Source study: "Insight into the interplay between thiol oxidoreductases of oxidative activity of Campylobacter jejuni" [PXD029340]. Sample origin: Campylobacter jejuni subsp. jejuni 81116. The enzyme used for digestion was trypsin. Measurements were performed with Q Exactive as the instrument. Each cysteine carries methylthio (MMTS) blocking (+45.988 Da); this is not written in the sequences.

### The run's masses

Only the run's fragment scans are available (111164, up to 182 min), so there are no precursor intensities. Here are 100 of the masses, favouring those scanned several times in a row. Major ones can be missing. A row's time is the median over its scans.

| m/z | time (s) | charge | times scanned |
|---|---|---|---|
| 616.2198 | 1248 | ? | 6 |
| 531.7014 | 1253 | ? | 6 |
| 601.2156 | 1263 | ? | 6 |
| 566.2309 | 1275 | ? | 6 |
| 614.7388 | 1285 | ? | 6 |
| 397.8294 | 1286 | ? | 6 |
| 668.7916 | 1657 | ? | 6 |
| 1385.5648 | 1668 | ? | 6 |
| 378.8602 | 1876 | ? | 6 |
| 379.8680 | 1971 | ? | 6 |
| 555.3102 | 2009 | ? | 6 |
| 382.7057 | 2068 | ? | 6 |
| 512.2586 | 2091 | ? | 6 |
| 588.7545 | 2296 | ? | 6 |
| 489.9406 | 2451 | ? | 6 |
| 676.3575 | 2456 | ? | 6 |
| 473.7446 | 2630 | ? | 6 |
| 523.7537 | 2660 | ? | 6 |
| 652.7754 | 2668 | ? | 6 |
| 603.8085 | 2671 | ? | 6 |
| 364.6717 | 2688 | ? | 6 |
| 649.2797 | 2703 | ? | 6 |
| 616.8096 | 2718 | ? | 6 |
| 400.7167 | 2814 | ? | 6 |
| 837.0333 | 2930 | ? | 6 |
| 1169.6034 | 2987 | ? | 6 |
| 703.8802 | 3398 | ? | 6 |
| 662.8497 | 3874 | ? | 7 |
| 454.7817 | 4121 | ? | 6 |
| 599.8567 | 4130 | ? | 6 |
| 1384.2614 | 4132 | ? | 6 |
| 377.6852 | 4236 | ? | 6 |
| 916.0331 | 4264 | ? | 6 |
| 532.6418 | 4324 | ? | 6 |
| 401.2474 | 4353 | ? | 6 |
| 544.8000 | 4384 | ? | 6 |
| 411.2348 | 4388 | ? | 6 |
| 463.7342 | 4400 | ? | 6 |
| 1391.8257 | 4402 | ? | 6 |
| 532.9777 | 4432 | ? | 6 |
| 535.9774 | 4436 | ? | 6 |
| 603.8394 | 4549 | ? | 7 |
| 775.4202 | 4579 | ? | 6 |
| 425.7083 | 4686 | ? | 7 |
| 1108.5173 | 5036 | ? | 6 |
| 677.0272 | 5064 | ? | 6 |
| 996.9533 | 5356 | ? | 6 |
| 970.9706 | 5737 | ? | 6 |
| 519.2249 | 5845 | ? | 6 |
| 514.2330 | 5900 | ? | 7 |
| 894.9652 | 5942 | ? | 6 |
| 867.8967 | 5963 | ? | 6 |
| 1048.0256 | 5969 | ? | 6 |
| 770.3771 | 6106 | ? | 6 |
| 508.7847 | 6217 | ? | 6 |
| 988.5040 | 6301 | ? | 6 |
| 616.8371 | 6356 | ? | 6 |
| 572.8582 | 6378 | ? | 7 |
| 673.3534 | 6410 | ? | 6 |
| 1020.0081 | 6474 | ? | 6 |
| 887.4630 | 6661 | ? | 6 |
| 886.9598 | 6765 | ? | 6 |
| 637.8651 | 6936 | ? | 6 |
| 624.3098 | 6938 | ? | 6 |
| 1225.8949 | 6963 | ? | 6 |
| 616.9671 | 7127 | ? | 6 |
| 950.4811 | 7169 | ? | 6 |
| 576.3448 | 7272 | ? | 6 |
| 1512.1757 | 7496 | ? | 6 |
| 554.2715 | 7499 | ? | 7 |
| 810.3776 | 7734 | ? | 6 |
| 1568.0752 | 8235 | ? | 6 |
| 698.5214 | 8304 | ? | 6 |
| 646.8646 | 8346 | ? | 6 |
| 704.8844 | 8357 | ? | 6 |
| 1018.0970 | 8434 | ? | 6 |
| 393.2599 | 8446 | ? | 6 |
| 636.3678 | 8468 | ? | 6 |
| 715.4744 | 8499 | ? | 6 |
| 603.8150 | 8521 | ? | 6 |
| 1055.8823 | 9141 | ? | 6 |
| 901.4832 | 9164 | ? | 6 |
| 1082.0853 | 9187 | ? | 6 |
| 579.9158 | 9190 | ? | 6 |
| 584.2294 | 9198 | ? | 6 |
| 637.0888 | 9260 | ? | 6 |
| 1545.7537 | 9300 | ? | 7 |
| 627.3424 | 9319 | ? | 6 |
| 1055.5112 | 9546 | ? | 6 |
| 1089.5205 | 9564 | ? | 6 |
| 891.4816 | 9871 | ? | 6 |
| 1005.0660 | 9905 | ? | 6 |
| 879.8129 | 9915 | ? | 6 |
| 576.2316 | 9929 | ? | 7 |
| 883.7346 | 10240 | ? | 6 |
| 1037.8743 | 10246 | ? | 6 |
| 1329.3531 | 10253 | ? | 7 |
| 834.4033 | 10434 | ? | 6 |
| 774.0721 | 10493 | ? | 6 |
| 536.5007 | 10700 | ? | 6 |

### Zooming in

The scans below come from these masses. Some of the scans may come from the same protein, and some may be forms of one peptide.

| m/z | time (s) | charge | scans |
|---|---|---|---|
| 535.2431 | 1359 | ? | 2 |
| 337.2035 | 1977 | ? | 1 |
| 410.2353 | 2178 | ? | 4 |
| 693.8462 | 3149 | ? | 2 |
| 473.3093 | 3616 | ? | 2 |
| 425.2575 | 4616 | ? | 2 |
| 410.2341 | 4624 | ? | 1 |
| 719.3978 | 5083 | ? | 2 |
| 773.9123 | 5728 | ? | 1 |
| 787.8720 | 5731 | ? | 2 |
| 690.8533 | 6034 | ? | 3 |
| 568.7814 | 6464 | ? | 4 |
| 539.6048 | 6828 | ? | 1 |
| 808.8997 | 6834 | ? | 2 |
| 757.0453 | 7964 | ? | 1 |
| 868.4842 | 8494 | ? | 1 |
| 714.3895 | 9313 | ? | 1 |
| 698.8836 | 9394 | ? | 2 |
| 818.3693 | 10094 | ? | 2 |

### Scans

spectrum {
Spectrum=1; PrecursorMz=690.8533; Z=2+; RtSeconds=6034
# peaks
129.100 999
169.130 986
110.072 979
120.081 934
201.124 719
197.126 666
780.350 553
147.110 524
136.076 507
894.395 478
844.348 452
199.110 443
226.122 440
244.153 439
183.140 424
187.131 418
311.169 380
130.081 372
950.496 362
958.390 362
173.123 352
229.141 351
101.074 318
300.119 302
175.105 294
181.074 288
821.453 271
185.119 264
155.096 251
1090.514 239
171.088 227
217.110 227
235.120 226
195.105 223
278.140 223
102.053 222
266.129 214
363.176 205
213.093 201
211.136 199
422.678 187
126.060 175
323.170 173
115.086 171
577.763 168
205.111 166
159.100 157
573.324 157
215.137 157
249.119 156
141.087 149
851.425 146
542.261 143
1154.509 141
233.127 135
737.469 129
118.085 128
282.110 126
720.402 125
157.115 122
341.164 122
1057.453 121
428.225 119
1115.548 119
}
Annotated peaks:
- 720.402: y6
- 821.453: y7
- 950.496: y8
- 300.119: b3-H2O
- 102.053: a1
- 120.081: imm(F)
Ranking:
- ESTIETFQNALK [90%]
Protein: Cbb3-type cytochrome oxidase assembly protein CcoS (E7S49_02930, A0A5Z1RHM0)

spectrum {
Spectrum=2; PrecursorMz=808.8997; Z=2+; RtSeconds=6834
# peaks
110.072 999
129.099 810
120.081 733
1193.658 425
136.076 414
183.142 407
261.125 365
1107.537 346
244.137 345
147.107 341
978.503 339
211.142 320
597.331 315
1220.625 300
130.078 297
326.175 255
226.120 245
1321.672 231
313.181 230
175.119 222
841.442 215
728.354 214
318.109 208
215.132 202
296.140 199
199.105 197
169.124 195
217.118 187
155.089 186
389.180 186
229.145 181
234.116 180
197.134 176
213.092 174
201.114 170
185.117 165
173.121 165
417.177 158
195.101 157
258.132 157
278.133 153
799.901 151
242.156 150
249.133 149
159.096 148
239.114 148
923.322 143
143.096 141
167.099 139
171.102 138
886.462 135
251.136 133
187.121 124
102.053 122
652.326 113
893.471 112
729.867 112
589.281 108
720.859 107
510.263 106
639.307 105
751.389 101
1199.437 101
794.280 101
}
Annotated peaks:
- 175.119: y1
- 728.354: y6
- 841.442: y7
- 978.503: y8
- 1220.625: y10
- 1321.672: y11
- 729.867: y12 2+
- 296.140: b3
- 510.263: b5
- 639.307: b6
- 1107.537: b10
- 652.326: y11-H2O 2+
- 720.859: y12-H2O 2+
- 799.901: parent-H2O 2+
- 110.072: imm(H)
- 120.081: imm(F)
Ranking:
- GTHTLEHLFAGFMR [99%]
Protein: S-ribosylhomocysteine lyase (luxS, A8FMQ4)

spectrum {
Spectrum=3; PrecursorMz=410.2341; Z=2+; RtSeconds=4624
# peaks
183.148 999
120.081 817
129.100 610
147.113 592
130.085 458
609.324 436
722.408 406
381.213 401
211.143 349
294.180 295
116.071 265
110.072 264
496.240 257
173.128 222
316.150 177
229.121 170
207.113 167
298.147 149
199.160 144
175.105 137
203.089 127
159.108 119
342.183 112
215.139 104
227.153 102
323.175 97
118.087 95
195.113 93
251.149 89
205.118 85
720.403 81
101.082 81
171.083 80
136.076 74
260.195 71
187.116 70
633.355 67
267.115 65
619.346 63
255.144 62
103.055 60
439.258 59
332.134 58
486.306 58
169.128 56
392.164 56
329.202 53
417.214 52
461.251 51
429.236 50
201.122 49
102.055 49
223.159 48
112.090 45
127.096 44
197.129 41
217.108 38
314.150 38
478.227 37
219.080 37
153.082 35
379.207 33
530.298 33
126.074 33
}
Annotated peaks:
- 147.113: y1
- 294.180: y2
- 381.213: y3
- 496.240: y4
- 609.324: y5
- 722.408: y6
- 211.143: b2
- 439.258: b4
- 130.085: y1-NH3
- 478.227: y4-H2O
- 183.148: a2
- 316.150: int(LDS)
- 429.236: int(LLDS)
- 120.081: imm(F)
Ranking:
- PLLDSFK [99%]
Protein: S-ribosylhomocysteine lyase (luxS, A8FMQ4)

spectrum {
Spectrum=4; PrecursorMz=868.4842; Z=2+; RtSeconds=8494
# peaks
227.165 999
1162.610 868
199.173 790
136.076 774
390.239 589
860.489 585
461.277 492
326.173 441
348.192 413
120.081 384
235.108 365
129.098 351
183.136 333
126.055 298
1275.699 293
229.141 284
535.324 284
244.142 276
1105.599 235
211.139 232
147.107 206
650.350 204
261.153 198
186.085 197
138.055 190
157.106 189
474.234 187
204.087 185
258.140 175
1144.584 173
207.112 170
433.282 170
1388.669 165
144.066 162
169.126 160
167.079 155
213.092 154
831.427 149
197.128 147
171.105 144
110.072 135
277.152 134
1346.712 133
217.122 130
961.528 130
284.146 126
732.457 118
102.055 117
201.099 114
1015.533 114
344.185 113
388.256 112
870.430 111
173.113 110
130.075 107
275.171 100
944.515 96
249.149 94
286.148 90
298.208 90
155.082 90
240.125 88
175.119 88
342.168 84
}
Annotated peaks:
- 275.171: y2
- 388.256: y3
- 535.324: y4
- 650.350: y5
- 860.489: y7
- 961.528: y8
- 1105.599: y10
- 1162.610: y11
- 1275.699: y12
- 390.239: b3
- 461.277: b4
- 944.515: y8-NH3
- 433.282: a4
- 326.173: int(PLD)
- 348.192: int(IYA)
- 120.081: imm(F)
- 136.076: imm(Y)
Ranking:
- IIYAIGGSTPLDFLQK [99%]
Protein: Cbb3-type cytochrome oxidase assembly protein CcoS (E7S49_02930, A0A5Z1RHM0)

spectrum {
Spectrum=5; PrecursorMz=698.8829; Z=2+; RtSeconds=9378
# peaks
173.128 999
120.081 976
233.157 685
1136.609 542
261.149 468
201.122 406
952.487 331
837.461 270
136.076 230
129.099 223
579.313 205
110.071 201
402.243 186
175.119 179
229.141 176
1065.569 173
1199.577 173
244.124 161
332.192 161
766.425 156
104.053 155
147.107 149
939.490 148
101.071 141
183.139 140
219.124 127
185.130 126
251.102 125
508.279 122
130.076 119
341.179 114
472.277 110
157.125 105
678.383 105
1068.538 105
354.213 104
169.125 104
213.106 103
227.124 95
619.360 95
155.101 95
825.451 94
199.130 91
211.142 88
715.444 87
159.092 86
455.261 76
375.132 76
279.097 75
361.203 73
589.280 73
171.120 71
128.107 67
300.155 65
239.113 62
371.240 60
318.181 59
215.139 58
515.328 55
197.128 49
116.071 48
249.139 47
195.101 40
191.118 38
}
Annotated peaks:
- 175.119: y1
- 371.240: y3
- 619.360: y5
- 766.425: y6
- 837.461: y7
- 952.487: y8
- 1065.569: y9
- 1136.609: y10
- 354.213: y3-NH3
- 455.261: y4-NH3
- 300.155: int(ALD)
- 120.081: imm(F)
Ranking:
- FIALDAFFTPVR [99%]
Protein: DNA-directed RNA polymerase subunit alpha (rpoA, A8FNQ7)

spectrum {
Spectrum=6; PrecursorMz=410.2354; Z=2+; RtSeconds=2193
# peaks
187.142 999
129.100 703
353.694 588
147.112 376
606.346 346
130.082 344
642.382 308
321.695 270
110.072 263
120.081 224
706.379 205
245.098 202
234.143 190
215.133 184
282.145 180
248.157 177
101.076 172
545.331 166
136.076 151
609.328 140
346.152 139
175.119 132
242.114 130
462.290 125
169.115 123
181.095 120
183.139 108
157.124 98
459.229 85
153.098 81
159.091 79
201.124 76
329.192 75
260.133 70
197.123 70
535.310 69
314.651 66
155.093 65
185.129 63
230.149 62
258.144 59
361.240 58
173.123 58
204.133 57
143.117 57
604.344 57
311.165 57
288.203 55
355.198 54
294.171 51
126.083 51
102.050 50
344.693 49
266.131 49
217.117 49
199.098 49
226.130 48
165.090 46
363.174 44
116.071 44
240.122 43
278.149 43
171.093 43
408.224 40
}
Annotated peaks:
- 147.112: y1
- 248.157: y2
- 361.240: y3
- 462.290: y4
- 609.328: y5
- 706.379: y6
- 353.694: y6 2+
- 459.229: b4
- 230.149: y2-H2O
- 545.331: y5-CH4SO
- 642.382: y6-CH4SO
- 321.695: y6-CH4SO 2+
- 344.693: y6-H2O 2+
Ranking:
- LPM[Oxidation]TLTK [99%]
Protein: Cbb3-type cytochrome oxidase assembly protein CcoS (E7S49_02930, A0A5Z1RHM0)

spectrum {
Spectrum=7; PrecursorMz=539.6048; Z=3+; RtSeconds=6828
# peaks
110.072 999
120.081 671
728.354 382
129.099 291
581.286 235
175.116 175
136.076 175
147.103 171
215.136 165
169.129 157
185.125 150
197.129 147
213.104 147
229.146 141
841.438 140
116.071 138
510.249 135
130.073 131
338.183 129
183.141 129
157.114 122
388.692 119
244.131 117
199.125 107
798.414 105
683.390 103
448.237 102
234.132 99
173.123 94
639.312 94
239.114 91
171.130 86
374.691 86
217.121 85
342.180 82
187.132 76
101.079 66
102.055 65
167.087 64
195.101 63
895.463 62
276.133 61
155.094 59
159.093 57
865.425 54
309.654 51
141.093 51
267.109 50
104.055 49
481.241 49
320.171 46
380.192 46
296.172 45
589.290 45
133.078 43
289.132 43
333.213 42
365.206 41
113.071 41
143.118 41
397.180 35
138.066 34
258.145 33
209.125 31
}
The same neutral mass as scan 2, at another charge and at about the same time. Recurring here: scan 2's b6, y1, y6 and y7.
Annotated peaks:
- 175.116: y1
- 510.249: y4
- 581.286: y5
- 728.354: y6
- 841.438: y7
- 397.180: b4
- 639.312: b6
- 388.692: b7 2+
- 289.132: y2-NH3
- 481.241: y8-NH3 2+
- 239.114: int(TH)
- 267.109: int(EH)
- 276.133: int(FAG)
- 380.192: int(LEH)
- 102.055: imm(E)
- 104.055: imm(M)
- 110.072: imm(H)
- 120.081: imm(F)
Ranking:
- GTHTLEHLFAGFMR [99%]
Protein: S-ribosylhomocysteine lyase (luxS, A8FMQ4)

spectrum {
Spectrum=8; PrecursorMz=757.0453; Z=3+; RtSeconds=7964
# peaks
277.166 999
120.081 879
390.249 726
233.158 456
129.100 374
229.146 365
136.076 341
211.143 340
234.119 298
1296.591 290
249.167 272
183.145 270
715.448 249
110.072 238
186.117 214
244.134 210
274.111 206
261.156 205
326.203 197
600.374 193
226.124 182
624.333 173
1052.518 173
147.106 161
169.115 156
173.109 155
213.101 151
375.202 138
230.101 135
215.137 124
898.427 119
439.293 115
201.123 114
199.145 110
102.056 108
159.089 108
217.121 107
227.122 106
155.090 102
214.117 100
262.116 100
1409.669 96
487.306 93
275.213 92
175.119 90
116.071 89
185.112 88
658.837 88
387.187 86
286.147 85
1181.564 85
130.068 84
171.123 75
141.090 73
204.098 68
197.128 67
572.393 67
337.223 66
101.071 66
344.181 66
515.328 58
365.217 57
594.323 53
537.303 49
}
Annotated peaks:
- 275.213: y2
- 537.303: y4
- 624.333: y5
- 1052.518: y9
- 1181.564: y10
- 1296.591: y11
- 1409.669: y12
- 898.427: y16 2+
- 261.156: b2
- 375.202: b3
- 102.056: imm(E)
- 120.081: imm(F)
Ranking:
- IFNVTGDLIDEGEEISFDKK [99%]
Protein: ATP synthase subunit beta (atpD, A8FJR2)

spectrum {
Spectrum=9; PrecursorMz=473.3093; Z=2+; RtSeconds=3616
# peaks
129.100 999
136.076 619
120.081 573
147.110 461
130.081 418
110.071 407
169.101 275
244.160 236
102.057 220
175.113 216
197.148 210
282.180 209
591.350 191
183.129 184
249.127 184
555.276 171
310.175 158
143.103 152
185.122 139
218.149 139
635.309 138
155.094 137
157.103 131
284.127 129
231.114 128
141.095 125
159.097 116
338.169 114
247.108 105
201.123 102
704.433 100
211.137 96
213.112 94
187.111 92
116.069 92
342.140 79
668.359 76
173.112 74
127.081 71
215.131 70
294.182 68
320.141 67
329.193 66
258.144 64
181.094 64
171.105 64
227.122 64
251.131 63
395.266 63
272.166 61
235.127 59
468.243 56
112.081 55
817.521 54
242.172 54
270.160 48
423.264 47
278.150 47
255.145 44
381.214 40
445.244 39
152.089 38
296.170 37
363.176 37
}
Annotated peaks:
- 310.175: y2
- 423.264: y3
- 591.350: y5
- 704.433: y6
- 817.521: y7
- 218.149: b4-NH3 2+
- 136.076: imm(Y)
Ranking:
- KLLPAIYK [90%]
Protein: Uncharacterized protein (DVI03_05100, A0AAD2LNH8)

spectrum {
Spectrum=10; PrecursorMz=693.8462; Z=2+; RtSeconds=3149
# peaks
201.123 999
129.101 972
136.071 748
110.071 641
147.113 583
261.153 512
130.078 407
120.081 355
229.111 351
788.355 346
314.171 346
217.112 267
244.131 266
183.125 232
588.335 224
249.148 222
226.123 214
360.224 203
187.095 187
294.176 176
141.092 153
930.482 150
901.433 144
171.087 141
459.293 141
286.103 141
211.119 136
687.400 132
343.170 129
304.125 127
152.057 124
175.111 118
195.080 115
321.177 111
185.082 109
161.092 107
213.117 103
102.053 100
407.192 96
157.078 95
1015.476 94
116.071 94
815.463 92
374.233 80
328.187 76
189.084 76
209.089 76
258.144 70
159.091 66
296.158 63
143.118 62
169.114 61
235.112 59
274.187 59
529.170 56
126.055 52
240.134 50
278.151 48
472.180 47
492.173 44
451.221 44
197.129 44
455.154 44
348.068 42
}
Annotated peaks:
- 147.113: y1
- 261.153: y2
- 360.224: y3
- 459.293: y4
- 588.335: y5
- 687.400: y6
- 815.463: y7
- 930.482: y8
- 129.101: y1-H2O
- 244.131: y2-NH3
- 201.123: a2
- 328.187: int(VEV)
- 472.180: int(NNDQ)
Ranking:
- DLNNDQVEVVNK [99%]
Protein: DNA-directed RNA polymerase subunit alpha (rpoA, A8FNQ7)

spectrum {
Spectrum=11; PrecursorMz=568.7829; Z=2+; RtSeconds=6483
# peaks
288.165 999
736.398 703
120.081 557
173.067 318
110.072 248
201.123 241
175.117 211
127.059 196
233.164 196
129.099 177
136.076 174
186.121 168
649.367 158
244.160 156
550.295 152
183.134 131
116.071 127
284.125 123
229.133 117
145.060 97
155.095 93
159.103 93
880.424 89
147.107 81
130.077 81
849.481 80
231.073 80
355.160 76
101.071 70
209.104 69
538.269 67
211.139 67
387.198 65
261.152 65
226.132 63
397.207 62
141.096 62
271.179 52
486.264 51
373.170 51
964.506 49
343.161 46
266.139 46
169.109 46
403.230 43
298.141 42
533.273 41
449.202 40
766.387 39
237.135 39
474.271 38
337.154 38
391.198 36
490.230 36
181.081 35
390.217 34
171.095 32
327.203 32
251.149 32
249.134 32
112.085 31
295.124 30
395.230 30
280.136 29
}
Annotated peaks:
- 175.117: y1
- 403.230: y3
- 550.295: y4
- 649.367: y5
- 736.398: y6
- 849.481: y7
- 964.506: y8
- 271.179: y2-NH3
- 533.273: y4-NH3
- 145.060: a2
- 449.202: int(SVFD)
- 112.085: imm(R-NH3)
- 120.081: imm(F)
Ranking:
- GDDISVFDLR [99%]
Protein: S-ribosylhomocysteine lyase (luxS, A8FMQ4)

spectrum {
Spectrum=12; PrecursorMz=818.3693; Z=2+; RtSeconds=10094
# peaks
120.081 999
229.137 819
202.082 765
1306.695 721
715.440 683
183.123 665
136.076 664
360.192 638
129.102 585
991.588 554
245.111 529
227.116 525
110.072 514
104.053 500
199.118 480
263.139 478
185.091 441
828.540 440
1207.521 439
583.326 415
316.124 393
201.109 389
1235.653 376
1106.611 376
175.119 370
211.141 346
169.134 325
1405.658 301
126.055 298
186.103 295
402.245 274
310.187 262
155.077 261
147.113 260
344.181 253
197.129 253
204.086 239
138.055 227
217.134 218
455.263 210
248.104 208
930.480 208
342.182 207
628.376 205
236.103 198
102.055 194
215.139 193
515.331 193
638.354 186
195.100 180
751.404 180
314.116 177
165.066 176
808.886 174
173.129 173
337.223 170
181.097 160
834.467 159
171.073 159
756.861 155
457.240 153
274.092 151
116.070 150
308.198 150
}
Annotated peaks:
- 147.113: y1
- 457.240: y3
- 930.480: y7
- 1207.521: y9
- 202.082: b2
- 316.124: b3
- 129.102: y1-H2O
- 104.053: imm(M)
- 120.081: imm(F)
- 136.076: imm(Y)
Ranking:
- SNNICQTLMQFYK [99%]
Protein: Cbb3-type cytochrome oxidase assembly protein CcoS (E7S49_02930, A0A5Z1RHM0)

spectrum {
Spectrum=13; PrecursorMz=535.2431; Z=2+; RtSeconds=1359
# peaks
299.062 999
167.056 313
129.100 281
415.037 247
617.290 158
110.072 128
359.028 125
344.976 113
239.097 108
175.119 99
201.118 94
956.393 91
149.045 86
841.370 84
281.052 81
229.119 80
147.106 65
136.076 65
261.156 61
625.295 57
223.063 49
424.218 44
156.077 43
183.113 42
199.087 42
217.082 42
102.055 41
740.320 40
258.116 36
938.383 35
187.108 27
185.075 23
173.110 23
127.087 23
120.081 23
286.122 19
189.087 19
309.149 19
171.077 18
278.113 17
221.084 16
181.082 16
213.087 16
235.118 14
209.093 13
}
Annotated peaks:
- 261.156: y2
- 424.218: y3
- 625.295: y5
- 740.320: y6
- 841.370: y7
- 956.393: y8
- 229.119: b2
- 938.383: y8-H2O
- 136.076: imm(Y)
Ranking:
- IDTDSNYNK [90%]
Protein: L-glutamate gamma-semialdehyde dehydrogenase (FC324_04110, A0A5T0FK38)

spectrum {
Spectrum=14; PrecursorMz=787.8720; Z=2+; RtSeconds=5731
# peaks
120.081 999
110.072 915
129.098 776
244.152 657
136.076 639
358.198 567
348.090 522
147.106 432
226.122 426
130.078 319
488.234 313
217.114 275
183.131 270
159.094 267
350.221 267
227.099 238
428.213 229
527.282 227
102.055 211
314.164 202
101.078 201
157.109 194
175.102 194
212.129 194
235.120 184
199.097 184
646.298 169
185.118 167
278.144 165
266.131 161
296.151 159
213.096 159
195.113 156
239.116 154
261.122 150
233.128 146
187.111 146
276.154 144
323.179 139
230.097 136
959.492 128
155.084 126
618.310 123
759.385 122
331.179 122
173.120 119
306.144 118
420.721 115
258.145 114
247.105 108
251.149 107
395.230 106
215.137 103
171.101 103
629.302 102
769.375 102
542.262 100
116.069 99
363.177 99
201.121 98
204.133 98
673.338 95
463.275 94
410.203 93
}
Annotated peaks:
- 276.154: y2
- 488.234: y4
- 646.298: y6
- 759.385: y7
- 959.492: y9
- 306.144: b3
- 258.145: y2-H2O
- 278.144: a3
- 102.055: imm(E)
- 120.081: imm(F)
- 136.076: imm(Y)
Ranking:
- TGFYM[Oxidation]SLIGTPDEK [90%]
Protein: S-ribosylhomocysteine lyase (luxS, A8FMQ4)

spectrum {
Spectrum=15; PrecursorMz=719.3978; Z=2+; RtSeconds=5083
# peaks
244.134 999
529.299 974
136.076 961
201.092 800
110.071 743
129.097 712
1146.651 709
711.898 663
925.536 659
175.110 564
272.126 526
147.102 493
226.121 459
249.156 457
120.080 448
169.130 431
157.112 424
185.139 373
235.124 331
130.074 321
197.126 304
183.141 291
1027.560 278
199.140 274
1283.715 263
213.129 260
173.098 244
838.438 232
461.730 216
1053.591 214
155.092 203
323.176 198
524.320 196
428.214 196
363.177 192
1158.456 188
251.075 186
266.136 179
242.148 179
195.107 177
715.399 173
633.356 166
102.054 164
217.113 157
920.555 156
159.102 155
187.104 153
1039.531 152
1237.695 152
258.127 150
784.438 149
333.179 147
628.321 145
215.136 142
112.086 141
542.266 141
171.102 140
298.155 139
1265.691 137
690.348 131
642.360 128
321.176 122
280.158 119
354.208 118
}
Annotated peaks:
- 333.179: y3
- 529.299: y5
- 715.399: y7
- 925.536: y9
- 1053.591: y11
- 1237.695: y13
- 272.126: b3
- 244.134: a3
- 102.054: imm(E)
Ranking:
- AEALGAPISVPVGEK [85%]
- anything else [15%]
Protein: ATP synthase subunit beta (atpD, A8FJR2)

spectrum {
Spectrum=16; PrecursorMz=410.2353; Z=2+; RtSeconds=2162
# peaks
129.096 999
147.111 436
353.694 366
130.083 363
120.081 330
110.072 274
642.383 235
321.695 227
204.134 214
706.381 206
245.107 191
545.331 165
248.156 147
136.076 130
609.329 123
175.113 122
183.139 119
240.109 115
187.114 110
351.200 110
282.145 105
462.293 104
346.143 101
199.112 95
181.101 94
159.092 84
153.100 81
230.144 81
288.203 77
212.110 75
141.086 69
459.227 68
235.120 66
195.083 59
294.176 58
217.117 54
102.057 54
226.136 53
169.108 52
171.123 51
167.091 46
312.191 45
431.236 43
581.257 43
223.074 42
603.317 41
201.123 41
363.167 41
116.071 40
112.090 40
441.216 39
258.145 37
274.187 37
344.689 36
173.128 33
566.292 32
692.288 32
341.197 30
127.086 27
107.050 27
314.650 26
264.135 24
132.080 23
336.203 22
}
The same precursor as scan 6. Shared peaks include that scan's b4, y1, y4, y5, y6 and y6 2+.
Annotated peaks:
- 147.111: y1
- 462.293: y4
- 609.329: y5
- 706.381: y6
- 353.694: y6 2+
- 459.227: b4
- 545.331: y5-CH4SO
- 642.383: y6-CH4SO
- 321.695: y6-CH4SO 2+
- 344.689: y6-H2O 2+
- 441.216: b4-H2O
- 431.236: a4
- 346.143: int(PM[Oxidation]T)
Ranking:
- LPM[Oxidation]TLTK [99%]
Protein: Cbb3-type cytochrome oxidase assembly protein CcoS (E7S49_02930, A0A5Z1RHM0)

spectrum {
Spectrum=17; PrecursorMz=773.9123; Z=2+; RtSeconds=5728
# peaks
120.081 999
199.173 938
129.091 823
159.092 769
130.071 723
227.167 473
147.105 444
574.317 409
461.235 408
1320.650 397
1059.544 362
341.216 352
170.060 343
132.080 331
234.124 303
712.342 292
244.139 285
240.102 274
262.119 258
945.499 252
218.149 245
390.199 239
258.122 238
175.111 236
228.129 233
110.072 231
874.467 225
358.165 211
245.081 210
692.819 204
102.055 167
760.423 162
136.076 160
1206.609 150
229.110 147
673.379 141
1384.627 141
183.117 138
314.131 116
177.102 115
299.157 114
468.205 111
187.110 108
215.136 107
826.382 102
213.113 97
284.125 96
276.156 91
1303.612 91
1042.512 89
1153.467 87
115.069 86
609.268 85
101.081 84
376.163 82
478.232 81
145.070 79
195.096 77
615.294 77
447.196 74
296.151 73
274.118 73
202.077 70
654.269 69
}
Annotated peaks:
- 276.156: y2
- 390.199: y3
- 461.235: y4
- 574.317: y5
- 760.423: y7
- 874.467: y8
- 945.499: y9
- 1059.544: y10
- 1206.609: y11
- 1320.650: y12
- 341.216: b3
- 1042.512: y10-NH3
- 1303.612: y12-NH3
- 376.163: int(NFN)
- 447.196: int(NFNA)
- 102.055: imm(E)
- 120.081: imm(F)
Ranking:
- IINFNANSVLANEK [99%]
Protein: Cbb3-type cytochrome oxidase assembly protein CcoS (E7S49_02930, A0A5Z1RHM0)

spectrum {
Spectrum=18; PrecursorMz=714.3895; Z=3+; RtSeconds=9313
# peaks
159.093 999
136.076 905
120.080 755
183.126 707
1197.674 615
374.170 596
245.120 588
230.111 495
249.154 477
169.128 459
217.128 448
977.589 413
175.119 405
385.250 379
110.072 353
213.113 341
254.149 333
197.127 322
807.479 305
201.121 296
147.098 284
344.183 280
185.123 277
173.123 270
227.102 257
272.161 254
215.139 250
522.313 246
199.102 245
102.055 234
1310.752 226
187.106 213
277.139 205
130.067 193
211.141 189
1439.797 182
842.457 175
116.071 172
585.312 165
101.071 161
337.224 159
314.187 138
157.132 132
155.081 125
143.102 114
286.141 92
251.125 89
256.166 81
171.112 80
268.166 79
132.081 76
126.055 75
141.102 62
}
Annotated peaks:
- 175.119: y1
- 385.250: y3
- 522.313: y4
- 807.479: y7
- 977.589: y9
- 1197.674: y11
- 1310.752: y12
- 1439.797: y13
- 842.457: y15 2+
- 201.121: b2
- 272.161: b3
- 254.149: b3-H2O
- 171.112: int(IG)
- 197.127: int(IT-H2O)
- 211.141: int(PL)
- 215.139: int(IT)
- 374.170: int(PFE)
- 102.055: imm(E)
- 110.072: imm(H)
- 120.080: imm(F)
- 136.076: imm(Y)
- 159.093: imm(W)
Ranking:
- ISAWPFEIGYGITLAHPLR [99%]
Protein: DNA-directed RNA polymerase subunit alpha (rpoA, A8FNQ7)

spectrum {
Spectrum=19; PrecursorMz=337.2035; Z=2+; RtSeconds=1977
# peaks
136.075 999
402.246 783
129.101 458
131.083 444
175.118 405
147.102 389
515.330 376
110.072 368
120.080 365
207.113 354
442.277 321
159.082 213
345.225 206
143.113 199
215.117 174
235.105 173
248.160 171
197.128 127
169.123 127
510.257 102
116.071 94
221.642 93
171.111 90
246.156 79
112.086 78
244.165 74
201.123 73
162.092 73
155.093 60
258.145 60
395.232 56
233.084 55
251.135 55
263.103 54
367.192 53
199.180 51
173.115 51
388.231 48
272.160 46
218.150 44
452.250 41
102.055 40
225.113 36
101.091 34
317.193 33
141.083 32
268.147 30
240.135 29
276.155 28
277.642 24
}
Annotated peaks:
- 175.118: y1
- 345.225: y3
- 402.246: y4
- 515.330: y5
- 272.160: b3
- 215.117: y2-NH3
- 131.083: a2
- 244.165: a3
- 112.086: imm(R-NH3)
Ranking:
- SAIGLGR [55%]
- anything else [45%]
Protein: L-glutamate gamma-semialdehyde dehydrogenase (FC324_04110, A0A5T0FK38), if the peptide is right

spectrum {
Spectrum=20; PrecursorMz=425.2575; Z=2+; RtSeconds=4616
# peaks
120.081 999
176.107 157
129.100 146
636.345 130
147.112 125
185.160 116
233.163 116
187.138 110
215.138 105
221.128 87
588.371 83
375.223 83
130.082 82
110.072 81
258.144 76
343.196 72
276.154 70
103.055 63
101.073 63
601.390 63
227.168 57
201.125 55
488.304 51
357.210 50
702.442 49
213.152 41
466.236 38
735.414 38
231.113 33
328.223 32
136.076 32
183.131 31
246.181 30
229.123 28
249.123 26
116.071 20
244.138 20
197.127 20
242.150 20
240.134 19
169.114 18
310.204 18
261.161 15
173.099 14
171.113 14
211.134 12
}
Annotated peaks:
- 147.112: y1
- 276.154: y2
- 375.223: y3
- 488.304: y4
- 601.390: y5
- 702.442: y6
- 249.123: b2
- 129.100: y1-H2O
- 258.144: y2-H2O
- 357.210: y3-H2O
- 231.113: b2-H2O
- 221.128: a2
- 197.127: int(TL-H2O)
- 215.138: int(TL)
- 328.223: int(TLI)
- 120.081: imm(F)
Ranking:
- FTLIVEK [99%]
Protein: DNA-directed RNA polymerase subunit alpha (rpoA, A8FNQ7)

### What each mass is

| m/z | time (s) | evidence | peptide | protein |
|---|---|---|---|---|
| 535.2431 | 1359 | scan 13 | IDTDSNYNK | L-glutamate gamma-semialdehyde dehydrogenase (A0A5T0FK38) |
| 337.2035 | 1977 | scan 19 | SAIGLGR (uncertain) | L-glutamate gamma-semialdehyde dehydrogenase (A0A5T0FK38), if the peptide is right |
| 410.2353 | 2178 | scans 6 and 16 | LPM[Oxidation]TLTK | Cbb3-type cytochrome oxidase assembly protein CcoS (A0A5Z1RHM0) |
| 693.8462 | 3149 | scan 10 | DLNNDQVEVVNK | rpoA |
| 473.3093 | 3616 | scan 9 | KLLPAIYK | Uncharacterized protein (A0AAD2LNH8) |
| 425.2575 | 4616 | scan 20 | FTLIVEK | rpoA |
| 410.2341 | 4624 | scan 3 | PLLDSFK | luxS |
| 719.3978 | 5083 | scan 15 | AEALGAPISVPVGEK | atpD |
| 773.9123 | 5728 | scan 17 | IINFNANSVLANEK | Cbb3-type cytochrome oxidase assembly protein CcoS (A0A5Z1RHM0) |
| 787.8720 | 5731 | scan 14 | TGFYM[Oxidation]SLIGTPDEK | luxS |
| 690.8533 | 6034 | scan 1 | ESTIETFQNALK | Cbb3-type cytochrome oxidase assembly protein CcoS (A0A5Z1RHM0) |
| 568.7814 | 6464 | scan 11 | GDDISVFDLR | luxS |
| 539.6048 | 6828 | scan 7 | GTHTLEHLFAGFMR | luxS |
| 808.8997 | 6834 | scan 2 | GTHTLEHLFAGFMR | luxS |
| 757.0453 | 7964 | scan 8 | IFNVTGDLIDEGEEISFDKK | atpD |
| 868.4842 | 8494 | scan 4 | IIYAIGGSTPLDFLQK | Cbb3-type cytochrome oxidase assembly protein CcoS (A0A5Z1RHM0) |
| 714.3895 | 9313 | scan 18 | ISAWPFEIGYGITLAHPLR | rpoA |
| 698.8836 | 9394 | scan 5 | FIALDAFFTPVR | rpoA |
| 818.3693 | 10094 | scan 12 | SNNICQTLMQFYK | Cbb3-type cytochrome oxidase assembly protein CcoS (A0A5Z1RHM0) |

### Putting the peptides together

- Scans 1, 4, 6, 12, 16 and 17: 5 peptides of Cbb3-type cytochrome oxidase assembly protein CcoS (E7S49_02930, A0A5Z1RHM0). These scans cover residues 35-47, 75-86, 139-159 and 244-259 of its 311 residues.
- Scans 2, 3, 7, 11 and 14: 4 peptides of S-ribosylhomocysteine lyase (luxS, A8FMQ4). These scans cover residues 2-8, 30-39, 52-65 and 85-98 of its 164 residues.
- Scans 5, 10, 18 and 20: 4 peptides of DNA-directed RNA polymerase subunit alpha (rpoA, A8FNQ7). These scans cover residues 26-44, 115-126, 141-147 and 166-177 of its 337 residues.
- Scans 8 and 15: 2 peptides of ATP synthase subunit beta (atpD, A8FJR2). These scans cover residues 71-85 and 90-109 of its 465 residues.